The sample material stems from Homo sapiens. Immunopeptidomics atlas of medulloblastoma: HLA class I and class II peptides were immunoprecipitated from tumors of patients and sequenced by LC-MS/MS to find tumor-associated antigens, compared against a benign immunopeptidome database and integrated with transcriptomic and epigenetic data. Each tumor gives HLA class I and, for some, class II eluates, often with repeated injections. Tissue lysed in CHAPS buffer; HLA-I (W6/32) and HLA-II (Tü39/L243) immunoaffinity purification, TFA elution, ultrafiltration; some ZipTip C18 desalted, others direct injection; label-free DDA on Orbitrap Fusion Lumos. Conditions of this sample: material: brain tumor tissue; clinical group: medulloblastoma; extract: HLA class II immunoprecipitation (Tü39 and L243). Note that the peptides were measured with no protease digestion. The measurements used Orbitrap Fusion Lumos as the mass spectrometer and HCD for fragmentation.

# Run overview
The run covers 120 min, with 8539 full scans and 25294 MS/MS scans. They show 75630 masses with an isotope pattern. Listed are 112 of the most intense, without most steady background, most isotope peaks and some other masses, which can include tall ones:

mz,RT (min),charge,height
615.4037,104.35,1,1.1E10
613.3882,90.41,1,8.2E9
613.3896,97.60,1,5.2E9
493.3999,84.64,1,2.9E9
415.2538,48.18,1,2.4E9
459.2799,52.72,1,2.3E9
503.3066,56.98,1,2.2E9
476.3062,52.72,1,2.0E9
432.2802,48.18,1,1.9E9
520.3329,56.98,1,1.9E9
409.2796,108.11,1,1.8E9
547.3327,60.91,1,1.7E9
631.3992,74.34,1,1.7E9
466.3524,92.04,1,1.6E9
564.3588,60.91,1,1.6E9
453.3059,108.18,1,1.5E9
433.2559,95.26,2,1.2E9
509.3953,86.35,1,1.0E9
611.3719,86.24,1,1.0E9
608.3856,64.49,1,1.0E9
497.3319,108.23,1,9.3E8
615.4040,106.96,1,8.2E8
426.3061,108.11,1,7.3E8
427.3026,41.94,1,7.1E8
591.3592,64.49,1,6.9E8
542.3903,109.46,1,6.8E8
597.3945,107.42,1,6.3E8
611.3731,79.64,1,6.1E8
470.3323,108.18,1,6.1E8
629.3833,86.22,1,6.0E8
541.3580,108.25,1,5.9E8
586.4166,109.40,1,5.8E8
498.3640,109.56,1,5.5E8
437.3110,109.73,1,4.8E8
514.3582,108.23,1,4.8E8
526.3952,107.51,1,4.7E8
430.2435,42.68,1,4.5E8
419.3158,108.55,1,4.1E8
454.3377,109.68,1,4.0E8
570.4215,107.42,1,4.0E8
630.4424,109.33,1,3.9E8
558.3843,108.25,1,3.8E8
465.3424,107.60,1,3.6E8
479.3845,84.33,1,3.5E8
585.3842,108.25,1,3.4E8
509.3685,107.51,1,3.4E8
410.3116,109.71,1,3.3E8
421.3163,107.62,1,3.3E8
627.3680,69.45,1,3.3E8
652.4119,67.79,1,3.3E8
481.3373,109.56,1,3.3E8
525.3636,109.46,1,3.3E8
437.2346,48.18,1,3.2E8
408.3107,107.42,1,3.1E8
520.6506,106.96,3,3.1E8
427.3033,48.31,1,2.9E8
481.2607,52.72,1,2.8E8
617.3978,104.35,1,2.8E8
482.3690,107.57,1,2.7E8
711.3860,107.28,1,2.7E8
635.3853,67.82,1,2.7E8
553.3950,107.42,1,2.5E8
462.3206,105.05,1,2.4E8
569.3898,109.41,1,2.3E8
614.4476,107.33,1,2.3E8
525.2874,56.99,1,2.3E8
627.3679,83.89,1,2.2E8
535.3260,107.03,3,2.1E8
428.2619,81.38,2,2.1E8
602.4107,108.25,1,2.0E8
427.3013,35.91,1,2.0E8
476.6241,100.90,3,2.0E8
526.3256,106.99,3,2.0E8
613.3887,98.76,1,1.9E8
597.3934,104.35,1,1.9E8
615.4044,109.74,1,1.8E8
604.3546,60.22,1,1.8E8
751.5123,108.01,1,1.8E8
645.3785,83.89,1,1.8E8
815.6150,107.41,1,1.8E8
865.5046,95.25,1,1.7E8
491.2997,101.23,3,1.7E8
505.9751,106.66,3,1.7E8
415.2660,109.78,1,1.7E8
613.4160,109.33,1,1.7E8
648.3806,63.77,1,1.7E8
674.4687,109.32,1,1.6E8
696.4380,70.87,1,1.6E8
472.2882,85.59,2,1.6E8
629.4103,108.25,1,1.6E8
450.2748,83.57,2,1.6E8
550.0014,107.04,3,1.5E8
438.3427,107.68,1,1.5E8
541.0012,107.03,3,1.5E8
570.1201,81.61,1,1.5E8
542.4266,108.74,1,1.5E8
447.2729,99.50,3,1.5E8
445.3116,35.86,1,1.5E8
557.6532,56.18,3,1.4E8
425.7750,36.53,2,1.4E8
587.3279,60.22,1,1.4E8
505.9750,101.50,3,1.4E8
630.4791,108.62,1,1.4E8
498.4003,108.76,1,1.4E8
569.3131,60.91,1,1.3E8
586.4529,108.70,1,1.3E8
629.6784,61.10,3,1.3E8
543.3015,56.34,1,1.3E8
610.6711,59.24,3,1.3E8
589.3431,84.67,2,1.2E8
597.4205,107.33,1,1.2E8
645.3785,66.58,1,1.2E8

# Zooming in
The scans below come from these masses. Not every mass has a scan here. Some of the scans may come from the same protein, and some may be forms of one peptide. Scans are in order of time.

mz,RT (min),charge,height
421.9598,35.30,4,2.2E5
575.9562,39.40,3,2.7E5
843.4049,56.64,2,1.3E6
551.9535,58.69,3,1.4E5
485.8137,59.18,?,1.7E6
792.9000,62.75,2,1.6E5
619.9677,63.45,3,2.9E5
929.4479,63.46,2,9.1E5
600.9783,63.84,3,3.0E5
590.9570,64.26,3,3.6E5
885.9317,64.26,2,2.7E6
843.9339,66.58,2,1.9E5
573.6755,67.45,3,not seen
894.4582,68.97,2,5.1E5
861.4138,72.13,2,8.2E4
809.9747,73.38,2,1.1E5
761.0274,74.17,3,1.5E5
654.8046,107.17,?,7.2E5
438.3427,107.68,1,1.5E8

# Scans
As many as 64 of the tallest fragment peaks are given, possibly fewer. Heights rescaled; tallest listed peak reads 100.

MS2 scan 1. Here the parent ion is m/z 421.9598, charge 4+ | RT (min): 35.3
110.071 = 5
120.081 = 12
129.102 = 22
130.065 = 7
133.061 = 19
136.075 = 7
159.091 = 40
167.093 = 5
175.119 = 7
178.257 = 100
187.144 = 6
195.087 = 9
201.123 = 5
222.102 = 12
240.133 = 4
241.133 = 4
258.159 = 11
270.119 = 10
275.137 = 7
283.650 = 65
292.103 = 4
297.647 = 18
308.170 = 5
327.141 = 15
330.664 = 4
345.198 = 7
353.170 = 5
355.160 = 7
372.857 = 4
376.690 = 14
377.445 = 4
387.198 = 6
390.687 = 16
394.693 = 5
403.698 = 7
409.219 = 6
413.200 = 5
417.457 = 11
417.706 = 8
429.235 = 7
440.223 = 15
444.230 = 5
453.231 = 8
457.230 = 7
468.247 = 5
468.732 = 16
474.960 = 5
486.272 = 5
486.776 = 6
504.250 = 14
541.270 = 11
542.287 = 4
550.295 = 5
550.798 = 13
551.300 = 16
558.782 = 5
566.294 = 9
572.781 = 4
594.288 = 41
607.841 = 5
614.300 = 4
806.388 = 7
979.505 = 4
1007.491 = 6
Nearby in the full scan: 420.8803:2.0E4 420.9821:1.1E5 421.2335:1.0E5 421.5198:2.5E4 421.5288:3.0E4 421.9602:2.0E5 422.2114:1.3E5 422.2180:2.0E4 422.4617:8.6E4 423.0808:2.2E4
Match: GRGWHWVGAHTLGHN
Match probability: 0.99
Source protein: N-acetylmuramoyl-L-alanine amidase (PGLYRP2, Q96PD5)
What each peak is:
m/z 110.07: imm(H)
m/z 133.06: y1
m/z 159.09: imm(W)
m/z 167.09: int GH-28
m/z 195.09: int GH
m/z 270.12: y2
m/z 297.65: b5^2
m/z 308.17: int LGH
m/z 327.14: y3
m/z 330.66: y6-18^2
m/z 390.69: b6^2
m/z 394.69: y8-18^2
m/z 403.70: y8^2
m/z 409.22: int HTLG
m/z 417.46: precursor-18^4
m/z 417.71: precursor-17^4
m/z 429.24: a4
m/z 440.22: y4
m/z 444.23: y9-18^2
m/z 453.23: y9^2
m/z 457.23: b4
m/z 468.73: b8^2
m/z 504.25: b9^2
m/z 541.27: y5
m/z 566.29: a5
m/z 572.78: b10^2
m/z 594.29: b5
m/z 614.30: b11-18^2
m/z 806.39: y8
m/z 979.51: a9
m/z 1007.49: b9

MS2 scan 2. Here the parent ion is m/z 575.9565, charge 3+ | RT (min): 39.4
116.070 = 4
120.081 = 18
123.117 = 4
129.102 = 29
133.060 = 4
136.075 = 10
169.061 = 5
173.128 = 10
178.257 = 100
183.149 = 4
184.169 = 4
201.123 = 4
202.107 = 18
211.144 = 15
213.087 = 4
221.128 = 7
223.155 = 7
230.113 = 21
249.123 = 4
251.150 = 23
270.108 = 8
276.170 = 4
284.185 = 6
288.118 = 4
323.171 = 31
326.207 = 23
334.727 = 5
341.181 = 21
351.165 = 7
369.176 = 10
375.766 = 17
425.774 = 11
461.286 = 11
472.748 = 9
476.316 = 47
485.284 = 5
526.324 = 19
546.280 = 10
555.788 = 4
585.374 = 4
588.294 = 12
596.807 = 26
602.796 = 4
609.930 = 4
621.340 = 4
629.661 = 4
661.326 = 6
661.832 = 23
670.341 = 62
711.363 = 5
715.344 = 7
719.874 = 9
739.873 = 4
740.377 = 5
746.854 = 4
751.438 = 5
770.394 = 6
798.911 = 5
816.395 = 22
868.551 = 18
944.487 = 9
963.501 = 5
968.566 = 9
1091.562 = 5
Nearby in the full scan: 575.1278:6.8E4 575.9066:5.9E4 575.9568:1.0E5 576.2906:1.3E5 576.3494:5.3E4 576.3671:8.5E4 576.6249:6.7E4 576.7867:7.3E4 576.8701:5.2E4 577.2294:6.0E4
Match: EGTVFTFKTNRQSPN
Match probability: 0.99
Source protein: Prolyl endopeptidase (PREP, P48147)
What each peak is:
m/z 120.08: imm(F)
m/z 133.06: y1
m/z 169.06: b2-18
m/z 213.09: y2-17
m/z 230.11: y2
m/z 270.11: b3-18
m/z 288.12: b3
m/z 369.18: b4-18
m/z 472.75: y8^2
m/z 546.28: y9^2
m/z 588.29: y10-17^2
m/z 596.81: y10^2
m/z 661.83: y11-17^2
m/z 670.34: y11^2
m/z 711.36: y12-17^2
m/z 715.34: y6
m/z 719.87: y12^2
m/z 739.87: b13-18^2
m/z 740.38: b13-18^2 isotope
m/z 770.39: y13^2
m/z 798.91: y14^2
m/z 816.40: y7
m/z 944.49: y8
m/z 1091.56: y9

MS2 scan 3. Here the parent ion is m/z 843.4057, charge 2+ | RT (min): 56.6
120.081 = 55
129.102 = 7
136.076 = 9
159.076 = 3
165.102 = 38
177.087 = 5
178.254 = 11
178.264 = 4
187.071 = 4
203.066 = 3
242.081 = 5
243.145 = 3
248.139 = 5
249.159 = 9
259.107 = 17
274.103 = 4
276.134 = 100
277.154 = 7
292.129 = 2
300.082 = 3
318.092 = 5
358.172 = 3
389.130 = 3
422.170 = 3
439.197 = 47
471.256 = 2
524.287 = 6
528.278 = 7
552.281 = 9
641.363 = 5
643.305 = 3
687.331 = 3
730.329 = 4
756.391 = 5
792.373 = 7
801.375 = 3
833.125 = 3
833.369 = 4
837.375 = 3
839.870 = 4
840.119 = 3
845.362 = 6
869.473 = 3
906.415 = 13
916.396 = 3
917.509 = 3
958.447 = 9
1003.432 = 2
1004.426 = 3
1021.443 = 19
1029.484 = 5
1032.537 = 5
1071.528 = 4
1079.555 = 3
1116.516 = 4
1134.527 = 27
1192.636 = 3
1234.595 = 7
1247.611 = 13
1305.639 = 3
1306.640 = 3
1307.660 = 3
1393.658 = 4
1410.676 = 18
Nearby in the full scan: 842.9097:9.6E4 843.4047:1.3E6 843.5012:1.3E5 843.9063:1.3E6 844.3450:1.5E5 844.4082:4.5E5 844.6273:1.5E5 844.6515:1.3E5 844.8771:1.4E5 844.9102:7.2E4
Match: FQYIIDNKGIDSDAS
Match probability: 0.99
Source protein: Cathepsin S (CTSS, P25774)
What each peak is:
m/z 120.08: imm(F)
m/z 136.08: imm(Y)
m/z 159.08: y2-18
m/z 177.09: y2
m/z 187.07: int DA
m/z 203.07: int DS
m/z 243.15: int NK
m/z 248.14: a2
m/z 249.16: int YI-28
m/z 259.11: b2-17
m/z 274.10: y3-18
m/z 276.13: b2
m/z 277.15: int YI
m/z 292.13: int QY
m/z 300.08: int DSD-18
m/z 318.09: int DSD
m/z 358.17: int DNK
m/z 389.13: int DSDA
m/z 422.17: b3-17
m/z 439.20: b3
m/z 471.26: int IDNK
m/z 524.29: a4
m/z 552.28: b4
m/z 792.37: y8
m/z 906.42: y9
m/z 1003.43: y10-18
m/z 1021.44: y10
m/z 1079.56: b9
m/z 1116.52: y11-18
m/z 1134.53: y11
m/z 1192.64: b10
m/z 1247.61: y12
m/z 1307.66: b11
m/z 1393.66: y13-17
m/z 1410.68: y13

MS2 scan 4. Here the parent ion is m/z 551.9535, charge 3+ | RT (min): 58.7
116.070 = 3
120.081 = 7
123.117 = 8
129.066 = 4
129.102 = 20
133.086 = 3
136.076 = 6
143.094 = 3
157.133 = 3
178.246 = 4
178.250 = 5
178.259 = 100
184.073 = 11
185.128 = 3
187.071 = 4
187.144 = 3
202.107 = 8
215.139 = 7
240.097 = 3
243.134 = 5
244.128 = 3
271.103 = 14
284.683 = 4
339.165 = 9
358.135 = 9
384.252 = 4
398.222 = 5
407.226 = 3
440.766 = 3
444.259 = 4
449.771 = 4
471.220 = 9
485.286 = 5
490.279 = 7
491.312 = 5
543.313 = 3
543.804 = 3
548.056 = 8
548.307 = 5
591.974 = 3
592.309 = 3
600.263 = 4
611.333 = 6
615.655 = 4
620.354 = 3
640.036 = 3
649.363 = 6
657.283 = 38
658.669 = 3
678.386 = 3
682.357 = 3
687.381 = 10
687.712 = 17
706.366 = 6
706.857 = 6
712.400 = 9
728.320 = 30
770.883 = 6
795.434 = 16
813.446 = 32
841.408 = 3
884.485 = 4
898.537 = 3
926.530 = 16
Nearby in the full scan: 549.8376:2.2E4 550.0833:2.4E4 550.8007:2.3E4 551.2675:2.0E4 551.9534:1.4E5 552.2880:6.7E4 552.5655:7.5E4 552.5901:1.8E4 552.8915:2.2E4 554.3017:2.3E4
Match: LEERLATLAGELSHD
Match probability: 0.99
Source protein: EMILIN-3 (EMILIN3, Q9NT22)
What each peak is:
m/z 129.07: int AG
m/z 157.13: int LA-28
m/z 185.13: int LA
m/z 187.07: int GE
m/z 215.14: a2
m/z 243.13: b2
m/z 271.10: y2
m/z 358.14: y3
m/z 398.22: b7-18^2
m/z 407.23: b7^2
m/z 471.22: y4
m/z 490.28: b9-18^2
m/z 600.26: y5
m/z 657.28: y6
m/z 706.37: y13^2
m/z 712.40: b6
m/z 728.32: y7
m/z 770.88: y14^2
m/z 795.43: b7-18
m/z 813.45: b7
m/z 841.41: y8
m/z 898.54: a8
m/z 926.53: b8

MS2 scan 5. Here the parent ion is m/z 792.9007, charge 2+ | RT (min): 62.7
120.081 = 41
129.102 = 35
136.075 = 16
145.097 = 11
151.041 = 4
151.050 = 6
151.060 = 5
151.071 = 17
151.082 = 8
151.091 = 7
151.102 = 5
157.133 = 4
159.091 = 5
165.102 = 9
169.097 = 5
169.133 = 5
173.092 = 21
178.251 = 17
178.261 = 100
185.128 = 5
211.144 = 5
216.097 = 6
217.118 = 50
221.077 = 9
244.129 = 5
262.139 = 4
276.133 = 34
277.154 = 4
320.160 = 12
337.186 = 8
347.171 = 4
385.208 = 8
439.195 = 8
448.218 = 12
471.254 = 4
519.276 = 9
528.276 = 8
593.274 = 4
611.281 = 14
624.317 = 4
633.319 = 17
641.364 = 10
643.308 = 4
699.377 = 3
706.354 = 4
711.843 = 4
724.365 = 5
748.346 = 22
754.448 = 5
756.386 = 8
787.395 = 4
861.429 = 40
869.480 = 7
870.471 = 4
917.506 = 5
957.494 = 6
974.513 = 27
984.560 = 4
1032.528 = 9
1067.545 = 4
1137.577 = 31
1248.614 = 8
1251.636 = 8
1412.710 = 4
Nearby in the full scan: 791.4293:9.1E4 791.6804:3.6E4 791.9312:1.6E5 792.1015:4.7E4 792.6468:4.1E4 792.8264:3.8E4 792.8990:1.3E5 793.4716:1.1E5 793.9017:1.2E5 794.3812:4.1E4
Match: TAFQYIIDNKGIDS
Match probability: 0.99
Source protein: Cathepsin S (CTSS, P25774)
What each peak is:
m/z 120.08: imm(F)
m/z 136.08: imm(Y)
m/z 145.10: a2
m/z 173.09: b2
m/z 221.08: y2
m/z 276.13: int FQ
m/z 277.15: int YI
m/z 320.16: b3
m/z 347.17: int AFQ
m/z 439.20: int FQY
m/z 448.22: b4
m/z 471.25: int IDNK
m/z 519.28: y5
m/z 593.27: b5-18
m/z 611.28: b5
m/z 624.32: y11-18^2
m/z 633.32: y6
m/z 706.35: b6-18
m/z 724.37: b6
m/z 748.35: y7
m/z 861.43: y8
m/z 957.49: y9-17
m/z 974.51: y9
m/z 1137.58: y10
m/z 1248.61: y11-17
m/z 1251.64: b11
m/z 1412.71: y12

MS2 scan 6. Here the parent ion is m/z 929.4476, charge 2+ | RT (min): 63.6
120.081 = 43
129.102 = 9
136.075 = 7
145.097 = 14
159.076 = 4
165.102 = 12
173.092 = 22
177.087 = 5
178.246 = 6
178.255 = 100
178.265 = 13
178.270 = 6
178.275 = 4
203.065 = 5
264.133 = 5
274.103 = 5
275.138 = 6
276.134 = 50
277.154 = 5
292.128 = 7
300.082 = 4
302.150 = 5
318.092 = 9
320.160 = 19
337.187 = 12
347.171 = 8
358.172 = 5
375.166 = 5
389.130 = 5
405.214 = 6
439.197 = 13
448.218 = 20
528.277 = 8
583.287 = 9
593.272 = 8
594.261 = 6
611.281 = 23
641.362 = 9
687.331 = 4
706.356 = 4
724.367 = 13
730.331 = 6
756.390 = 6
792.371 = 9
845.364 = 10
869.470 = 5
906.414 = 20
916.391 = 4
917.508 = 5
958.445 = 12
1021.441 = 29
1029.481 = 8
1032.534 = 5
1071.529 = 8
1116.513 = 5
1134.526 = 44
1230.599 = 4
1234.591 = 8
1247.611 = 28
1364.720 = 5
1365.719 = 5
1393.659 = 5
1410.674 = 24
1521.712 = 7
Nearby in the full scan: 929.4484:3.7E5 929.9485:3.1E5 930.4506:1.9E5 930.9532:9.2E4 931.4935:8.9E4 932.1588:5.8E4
Relative to scan 3, the neutral mass is about 172.08 Da heavier. Recurring here: that scan's y2, y8, y9, y10, y11, y12 and y13. Moved by the same mass: that scan's b2 to 448.22 (b4 here), b3 to 611.28 (b5 here), b4 to 724.37 (b6 here), b10 to 1364.72 (b12 here).
Match: TAFQYIIDNKGIDSDAS
Match probability: 0.99
Source protein: Cathepsin S (CTSS, P25774)
What each peak is:
m/z 120.08: imm(F)
m/z 136.08: imm(Y)
m/z 145.10: a2
m/z 159.08: y2-18
m/z 173.09: b2
m/z 177.09: y2
m/z 203.07: int DS
m/z 264.13: int QY-28
m/z 274.10: y3-18
m/z 276.13: int FQ
m/z 277.15: int YI
m/z 292.13: int QY
m/z 300.08: int DSD-18
m/z 302.15: b3-18
m/z 318.09: int DSD
m/z 320.16: b3
m/z 347.17: int AFQ
m/z 358.17: int DNK
m/z 389.13: int DSDA
m/z 405.21: int QYI
m/z 439.20: int FQY
m/z 448.22: b4
m/z 583.29: a5
m/z 593.27: b5-18
m/z 611.28: b5
m/z 706.36: b6-18
m/z 724.37: b6
m/z 792.37: y8
m/z 906.41: y9
m/z 1021.44: y10
m/z 1116.51: y11-18
m/z 1134.53: y11
m/z 1247.61: y12
m/z 1364.72: b12
m/z 1365.72: b12 isotope
m/z 1410.67: y13
m/z 1521.71: y14-17

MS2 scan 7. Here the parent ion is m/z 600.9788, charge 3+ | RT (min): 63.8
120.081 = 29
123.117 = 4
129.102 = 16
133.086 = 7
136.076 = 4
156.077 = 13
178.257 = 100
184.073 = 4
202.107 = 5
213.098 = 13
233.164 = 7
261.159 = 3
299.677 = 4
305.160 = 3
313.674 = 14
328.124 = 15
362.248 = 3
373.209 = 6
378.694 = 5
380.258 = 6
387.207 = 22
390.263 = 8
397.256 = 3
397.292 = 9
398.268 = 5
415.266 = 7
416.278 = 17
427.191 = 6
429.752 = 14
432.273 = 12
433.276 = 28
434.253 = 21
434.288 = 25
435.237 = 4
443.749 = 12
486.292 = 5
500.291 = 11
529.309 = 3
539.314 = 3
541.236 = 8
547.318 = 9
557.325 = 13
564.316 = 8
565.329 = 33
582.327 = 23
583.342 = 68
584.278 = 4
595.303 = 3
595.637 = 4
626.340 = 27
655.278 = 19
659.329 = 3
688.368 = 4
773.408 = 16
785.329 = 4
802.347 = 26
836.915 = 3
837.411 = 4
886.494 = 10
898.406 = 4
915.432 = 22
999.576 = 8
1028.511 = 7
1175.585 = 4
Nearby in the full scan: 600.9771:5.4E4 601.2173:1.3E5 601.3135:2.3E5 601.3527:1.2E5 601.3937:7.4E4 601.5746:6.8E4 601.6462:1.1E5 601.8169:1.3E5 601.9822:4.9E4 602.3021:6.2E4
Match: KVNFHFILFNNVDGH
Match probability: 0.99
Source protein: Ubiquitin carboxyl-terminal hydrolase isozyme L1 (UCHL1, P09936)
What each peak is:
m/z 120.08: imm(F)
m/z 156.08: y1
m/z 213.10: y2
m/z 305.16: b5-17^2
m/z 313.67: b5^2
m/z 328.12: y3
m/z 378.69: b6-17^2
m/z 387.21: b6^2
m/z 427.19: y4
m/z 435.24: b7-17^2
m/z 443.75: b7^2
m/z 500.29: b8^2
m/z 541.24: y5
m/z 595.30: precursor-17^3
m/z 595.64: precursor-17^3 isotope
m/z 626.34: b5
m/z 655.28: y6
m/z 773.41: b6
m/z 802.35: y7
m/z 836.92: y14^2
m/z 837.41: y14^2 isotope
m/z 886.49: b7
m/z 898.41: y8-17
m/z 915.43: y8
m/z 999.58: b8
m/z 1028.51: y9
m/z 1175.59: y10

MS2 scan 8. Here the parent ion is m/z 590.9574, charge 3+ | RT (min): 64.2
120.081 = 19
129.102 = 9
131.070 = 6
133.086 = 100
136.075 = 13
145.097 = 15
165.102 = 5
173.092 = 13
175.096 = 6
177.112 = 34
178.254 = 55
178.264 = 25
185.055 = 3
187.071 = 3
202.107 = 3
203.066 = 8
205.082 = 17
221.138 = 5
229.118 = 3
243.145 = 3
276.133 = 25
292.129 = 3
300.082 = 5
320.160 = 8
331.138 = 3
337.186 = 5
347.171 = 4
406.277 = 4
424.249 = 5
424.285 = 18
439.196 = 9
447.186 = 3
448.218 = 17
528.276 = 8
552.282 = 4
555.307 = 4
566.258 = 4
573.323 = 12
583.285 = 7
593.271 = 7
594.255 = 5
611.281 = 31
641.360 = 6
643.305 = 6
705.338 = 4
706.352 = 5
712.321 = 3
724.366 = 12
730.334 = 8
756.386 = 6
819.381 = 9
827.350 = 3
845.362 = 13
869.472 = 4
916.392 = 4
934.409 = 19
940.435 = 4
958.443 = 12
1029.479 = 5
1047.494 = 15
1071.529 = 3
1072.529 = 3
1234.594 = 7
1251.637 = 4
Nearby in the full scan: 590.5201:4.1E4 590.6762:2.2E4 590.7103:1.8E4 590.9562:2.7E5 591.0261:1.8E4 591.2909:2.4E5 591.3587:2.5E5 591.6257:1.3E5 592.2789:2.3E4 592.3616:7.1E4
Compared with scan 6, the neutral mass is about 87.03 Da lighter. Shared peaks include scan 6's b2, b3, b4, b5 and b6. Shifted by that mass: scan 6's y8 to 705.34 (y7 here), y9 to 819.38 (y8 here), y10 to 934.41 (y9 here), y11 to 1047.49 (y10 here).
Match: TAFQYIIDNKGIDSDA
Match probability: 0.99
Source protein: Cathepsin S (CTSS, P25774)
What each peak is:
m/z 120.08: imm(F)
m/z 136.08: imm(Y)
m/z 145.10: a2
m/z 173.09: b2
m/z 187.07: y2-18
m/z 205.08: y2
m/z 320.16: b3
m/z 347.17: int AFQ
m/z 439.20: int FQY
m/z 448.22: b4
m/z 552.28: int FQYI
m/z 583.29: a5
m/z 593.27: b5-18
m/z 594.26: b5-17
m/z 611.28: b5
m/z 705.34: y7
m/z 706.35: b6-18
m/z 724.37: b6
m/z 819.38: y8
m/z 916.39: y9-18
m/z 934.41: y9
m/z 1029.48: y10-18
m/z 1047.49: y10
m/z 1251.64: b11

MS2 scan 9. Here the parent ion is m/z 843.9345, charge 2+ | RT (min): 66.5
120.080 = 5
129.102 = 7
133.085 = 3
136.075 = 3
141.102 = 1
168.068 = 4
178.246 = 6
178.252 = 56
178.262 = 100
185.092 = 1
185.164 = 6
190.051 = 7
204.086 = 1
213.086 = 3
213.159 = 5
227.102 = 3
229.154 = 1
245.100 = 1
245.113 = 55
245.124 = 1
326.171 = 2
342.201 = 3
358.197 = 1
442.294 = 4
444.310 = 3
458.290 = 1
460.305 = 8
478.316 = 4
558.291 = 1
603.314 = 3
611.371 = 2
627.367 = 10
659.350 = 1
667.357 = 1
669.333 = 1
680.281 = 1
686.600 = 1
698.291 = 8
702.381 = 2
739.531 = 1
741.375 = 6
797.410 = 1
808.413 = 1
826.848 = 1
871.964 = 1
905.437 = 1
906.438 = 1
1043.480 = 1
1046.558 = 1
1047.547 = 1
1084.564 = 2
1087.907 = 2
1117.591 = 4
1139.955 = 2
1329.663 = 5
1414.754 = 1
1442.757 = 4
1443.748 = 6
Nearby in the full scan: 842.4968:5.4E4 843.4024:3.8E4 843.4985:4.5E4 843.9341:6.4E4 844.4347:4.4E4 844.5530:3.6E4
Match: VLEFNVKTDAPDLPE
Match probability: 0.99
Source protein: Complement C5 (C5, P01031)
What each peak is:
m/z 120.08: imm(F)
m/z 185.16: a2
m/z 213.16: b2
m/z 227.10: y2-18
m/z 245.11: y2
m/z 326.17: int PDL
m/z 342.20: b3
m/z 358.20: y3
m/z 603.31: b5
m/z 702.38: b6
m/z 1046.56: b9
m/z 1084.56: y10
m/z 1117.59: b10
m/z 1329.66: b12
m/z 1414.75: a13
m/z 1442.76: b13
m/z 1443.75: b13 isotope

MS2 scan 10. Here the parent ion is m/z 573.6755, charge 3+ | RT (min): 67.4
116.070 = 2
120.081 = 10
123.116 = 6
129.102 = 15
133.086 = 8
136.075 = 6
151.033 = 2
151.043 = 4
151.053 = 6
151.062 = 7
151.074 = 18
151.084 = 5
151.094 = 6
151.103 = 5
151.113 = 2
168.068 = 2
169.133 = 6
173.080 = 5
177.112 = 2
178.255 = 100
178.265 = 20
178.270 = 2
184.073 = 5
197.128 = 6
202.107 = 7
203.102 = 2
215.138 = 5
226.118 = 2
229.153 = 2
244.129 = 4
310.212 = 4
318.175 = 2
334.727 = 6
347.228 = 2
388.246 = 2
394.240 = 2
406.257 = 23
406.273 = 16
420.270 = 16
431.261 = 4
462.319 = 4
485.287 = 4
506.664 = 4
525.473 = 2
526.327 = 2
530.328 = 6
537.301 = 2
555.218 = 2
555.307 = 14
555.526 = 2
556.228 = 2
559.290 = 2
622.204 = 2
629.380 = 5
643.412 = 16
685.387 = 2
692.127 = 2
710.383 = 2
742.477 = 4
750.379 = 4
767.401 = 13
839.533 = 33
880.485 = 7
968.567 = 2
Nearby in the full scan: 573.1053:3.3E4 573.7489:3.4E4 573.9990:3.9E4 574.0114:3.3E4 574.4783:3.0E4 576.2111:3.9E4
Match: DKPQLQGIPVLVLGNK
Match probability: 0.99
Source protein: ADP-ribosylation factor-like protein 8A (ARL8A, Q96BM9) (or a close relative)
What each peak is:
m/z 129.10: y1-18
m/z 226.12: b2-18
m/z 244.13: b2
m/z 310.21: int IPV
m/z 318.18: y3
m/z 420.27: y8^2
m/z 431.26: y4
m/z 530.33: y5
m/z 643.41: y6
m/z 710.38: b6
m/z 742.48: y7
m/z 750.38: b7-17
m/z 767.40: b7
m/z 839.53: y8
m/z 880.49: b8

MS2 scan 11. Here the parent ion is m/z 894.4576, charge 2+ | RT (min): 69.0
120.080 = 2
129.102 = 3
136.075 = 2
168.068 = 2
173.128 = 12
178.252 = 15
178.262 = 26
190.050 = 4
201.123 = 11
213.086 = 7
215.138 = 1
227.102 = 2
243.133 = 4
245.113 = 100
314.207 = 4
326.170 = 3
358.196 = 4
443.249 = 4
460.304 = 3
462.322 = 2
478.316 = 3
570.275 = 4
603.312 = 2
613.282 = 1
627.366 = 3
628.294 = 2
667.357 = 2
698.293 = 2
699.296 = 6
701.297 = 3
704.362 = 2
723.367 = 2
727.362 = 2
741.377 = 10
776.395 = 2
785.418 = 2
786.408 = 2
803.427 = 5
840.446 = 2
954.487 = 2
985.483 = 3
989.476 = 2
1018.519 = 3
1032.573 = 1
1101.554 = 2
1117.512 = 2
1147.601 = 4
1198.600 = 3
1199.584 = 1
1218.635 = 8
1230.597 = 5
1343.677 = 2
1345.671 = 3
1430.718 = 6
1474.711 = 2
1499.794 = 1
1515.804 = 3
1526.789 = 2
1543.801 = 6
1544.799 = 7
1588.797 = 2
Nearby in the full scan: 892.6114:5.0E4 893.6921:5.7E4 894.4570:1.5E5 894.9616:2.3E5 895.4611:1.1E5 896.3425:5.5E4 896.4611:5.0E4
Relative to scan 9, this peptide measures about 101.05 Da heavier. Shared peaks include that scan's y2 and y3. Moved by the same mass: scan 9's b2 to 314.21 (b3 here), b3 to 443.25 (b4 here), b5 to 704.36 (b6 here), b6 to 803.43 (b7 here), b9 to 1147.60 (b10 here).
Match: TVLEFNVKTDAPDLPE
Match probability: 0.99
Source protein: Complement C5 (C5, P01031)
What each peak is:
m/z 120.08: imm(F)
m/z 173.13: a2
m/z 201.12: b2
m/z 213.09: int PD
m/z 215.14: int LE-28
m/z 227.10: y2-18
m/z 243.13: int LE
m/z 245.11: y2
m/z 314.21: b3
m/z 326.17: int PDL
m/z 358.20: y3
m/z 443.25: b4
m/z 570.28: y5
m/z 704.36: b6
m/z 785.42: b7-18
m/z 786.41: b7-17
m/z 803.43: b7
m/z 985.48: y9
m/z 1032.57: b9
m/z 1147.60: b10
m/z 1198.60: y11
m/z 1218.64: b11
m/z 1345.67: y12
m/z 1430.72: b13
m/z 1474.71: y13
m/z 1515.80: a14
m/z 1526.79: b14-17
m/z 1543.80: b14
m/z 1544.80: b14 isotope

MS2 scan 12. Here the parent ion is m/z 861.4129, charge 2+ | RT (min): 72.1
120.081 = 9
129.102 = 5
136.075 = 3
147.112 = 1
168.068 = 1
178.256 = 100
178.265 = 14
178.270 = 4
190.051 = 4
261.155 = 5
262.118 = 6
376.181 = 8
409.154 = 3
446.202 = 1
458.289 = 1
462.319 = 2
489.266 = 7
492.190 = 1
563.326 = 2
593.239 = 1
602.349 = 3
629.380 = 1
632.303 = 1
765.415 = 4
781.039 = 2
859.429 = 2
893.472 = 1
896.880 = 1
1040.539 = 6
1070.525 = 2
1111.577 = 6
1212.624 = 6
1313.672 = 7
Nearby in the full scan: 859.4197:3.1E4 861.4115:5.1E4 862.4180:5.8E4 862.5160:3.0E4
Match: GGFM(ox)TTAFQYIIDNK
Match probability: 0.99
Source protein: Cathepsin S (CTSS, P25774)
What each peak is:
m/z 120.08: imm(F)
m/z 129.10: y1-18
m/z 136.08: imm(Y)
m/z 147.11: y1
m/z 261.16: y2
m/z 262.12: b3
m/z 376.18: y3
m/z 409.15: b4
m/z 446.20: b5-64
m/z 489.27: y4
m/z 492.19: b5-18
m/z 593.24: b6-18
m/z 602.35: y5
m/z 765.42: y6
m/z 893.47: y7
m/z 1040.54: y8
m/z 1111.58: y9
m/z 1212.62: y10
m/z 1313.67: y11

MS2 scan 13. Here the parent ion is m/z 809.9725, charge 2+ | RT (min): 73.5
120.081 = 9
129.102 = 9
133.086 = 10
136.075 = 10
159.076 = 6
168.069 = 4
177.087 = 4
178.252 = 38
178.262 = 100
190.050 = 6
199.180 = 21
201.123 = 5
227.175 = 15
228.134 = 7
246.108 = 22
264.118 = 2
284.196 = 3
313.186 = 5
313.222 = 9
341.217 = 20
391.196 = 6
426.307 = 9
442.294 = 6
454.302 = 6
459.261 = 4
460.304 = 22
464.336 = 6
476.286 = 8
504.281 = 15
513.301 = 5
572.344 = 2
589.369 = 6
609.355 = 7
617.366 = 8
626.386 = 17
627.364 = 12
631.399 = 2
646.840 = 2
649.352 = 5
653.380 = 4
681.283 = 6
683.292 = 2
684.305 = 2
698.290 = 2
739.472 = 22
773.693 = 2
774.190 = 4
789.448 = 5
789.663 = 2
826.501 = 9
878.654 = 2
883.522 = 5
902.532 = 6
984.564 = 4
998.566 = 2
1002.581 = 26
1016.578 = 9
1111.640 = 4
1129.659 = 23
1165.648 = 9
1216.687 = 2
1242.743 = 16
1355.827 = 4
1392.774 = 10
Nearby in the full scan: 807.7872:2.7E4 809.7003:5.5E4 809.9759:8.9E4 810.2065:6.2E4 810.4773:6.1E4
Match: ILGGLYPSKSILLSGT
Match probability: 0.99
Source protein: Galectin-9 (LGALS9, O00182)
What each peak is:
m/z 136.08: imm(Y)
m/z 159.08: y2-18
m/z 177.09: y2
m/z 199.18: a2
m/z 227.18: b2
m/z 228.13: int LGG
m/z 246.11: y3-18
m/z 264.12: y3
m/z 284.20: b3
m/z 313.19: int PSK
m/z 313.22: a4
m/z 341.22: b4
m/z 391.20: int GGLY
m/z 426.31: a5
m/z 454.30: b5
m/z 513.30: int PSKSI
m/z 589.37: a6
m/z 617.37: b6
m/z 626.39: int PSKSIL
m/z 984.56: y10-18
m/z 998.57: b10-18
m/z 1002.58: y10
m/z 1016.58: b10
m/z 1111.64: b11-18
m/z 1129.66: b11
m/z 1165.65: y11
m/z 1242.74: b12
m/z 1355.83: b13
m/z 1392.77: y14

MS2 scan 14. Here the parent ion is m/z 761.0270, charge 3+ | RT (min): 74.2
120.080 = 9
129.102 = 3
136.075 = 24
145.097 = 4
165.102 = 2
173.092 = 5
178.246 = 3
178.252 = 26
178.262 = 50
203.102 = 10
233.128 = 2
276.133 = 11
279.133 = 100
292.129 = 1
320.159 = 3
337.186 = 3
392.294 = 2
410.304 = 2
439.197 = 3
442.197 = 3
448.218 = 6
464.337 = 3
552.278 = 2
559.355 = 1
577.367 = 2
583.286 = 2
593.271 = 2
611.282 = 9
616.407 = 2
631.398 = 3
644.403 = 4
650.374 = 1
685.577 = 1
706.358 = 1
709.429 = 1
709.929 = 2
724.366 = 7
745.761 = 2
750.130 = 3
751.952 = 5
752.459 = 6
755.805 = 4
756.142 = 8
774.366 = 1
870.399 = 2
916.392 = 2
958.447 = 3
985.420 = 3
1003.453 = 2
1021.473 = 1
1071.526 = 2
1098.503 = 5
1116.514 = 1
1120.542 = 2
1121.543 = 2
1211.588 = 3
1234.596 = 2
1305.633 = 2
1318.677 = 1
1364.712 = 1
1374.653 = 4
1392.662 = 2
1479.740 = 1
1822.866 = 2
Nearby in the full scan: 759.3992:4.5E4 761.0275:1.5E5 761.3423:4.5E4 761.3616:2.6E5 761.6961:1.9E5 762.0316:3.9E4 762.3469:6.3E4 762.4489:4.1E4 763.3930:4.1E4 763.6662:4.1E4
Compared with scan 6, this peptide measures about 423.18 Da heavier. The peaks in common include scan 6's b2, b3, b4, b5, b6 and b12.
Match: TAFQYIIDNKGIDSDASYPY
Match probability: 0.90
Source protein: Cathepsin S (CTSS, P25774)
What each peak is:
m/z 120.08: imm(F)
m/z 136.08: imm(Y)
m/z 145.10: a2
m/z 173.09: b2
m/z 276.13: int FQ
m/z 279.13: y2
m/z 292.13: int QY
m/z 320.16: b3
m/z 439.20: int FQY
m/z 442.20: y3
m/z 448.22: b4
m/z 552.28: int FQYI
m/z 583.29: a5
m/z 593.27: b5-18
m/z 611.28: b5
m/z 706.36: b6-18
m/z 724.37: b6
m/z 1364.71: b12
m/z 1479.74: b13

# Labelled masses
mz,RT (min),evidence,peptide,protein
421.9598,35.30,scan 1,GRGWHWVGAHTLGHN,PGLYRP2
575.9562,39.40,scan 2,EGTVFTFKTNRQSPN,PREP
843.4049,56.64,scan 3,FQYIIDNKGIDSDAS,CTSS
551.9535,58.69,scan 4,LEERLATLAGELSHD,EMILIN3
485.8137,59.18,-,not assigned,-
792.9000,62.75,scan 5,TAFQYIIDNKGIDS,CTSS
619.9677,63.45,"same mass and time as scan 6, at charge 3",TAFQYIIDNKGIDSDAS,CTSS
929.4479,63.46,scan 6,TAFQYIIDNKGIDSDAS,CTSS
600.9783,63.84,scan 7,KVNFHFILFNNVDGH,UCHL1
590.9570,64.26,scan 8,TAFQYIIDNKGIDSDA,CTSS
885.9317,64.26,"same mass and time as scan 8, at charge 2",TAFQYIIDNKGIDSDA,CTSS
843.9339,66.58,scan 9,VLEFNVKTDAPDLPE,C5
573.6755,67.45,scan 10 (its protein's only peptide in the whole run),DKPQLQGIPVLVLGNK,ARL8A (or a close relative) (rests on one peptide)
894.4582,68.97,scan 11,TVLEFNVKTDAPDLPE,C5
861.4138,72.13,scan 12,GGFM(ox)TTAFQYIIDNK,CTSS
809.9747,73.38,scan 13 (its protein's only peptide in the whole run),ILGGLYPSKSILLSGT,LGALS9 (rests on one peptide)
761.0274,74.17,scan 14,TAFQYIIDNKGIDSDASYPY,CTSS
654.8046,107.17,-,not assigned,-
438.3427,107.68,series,"probably a PEG-type polymer or detergent, one of a series with steps of C2H4O",-

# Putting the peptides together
- Scans 3, 5, 6, 8, 12 and 14: 6 peptides of Cathepsin S (CTSS, P25774). These scans cover residues 182-206 of its 331 residues.
- Scans 9 and 11: 2 peptides of Complement C5 (C5, P01031). These scans cover residues 429-444 of its 1676 residues.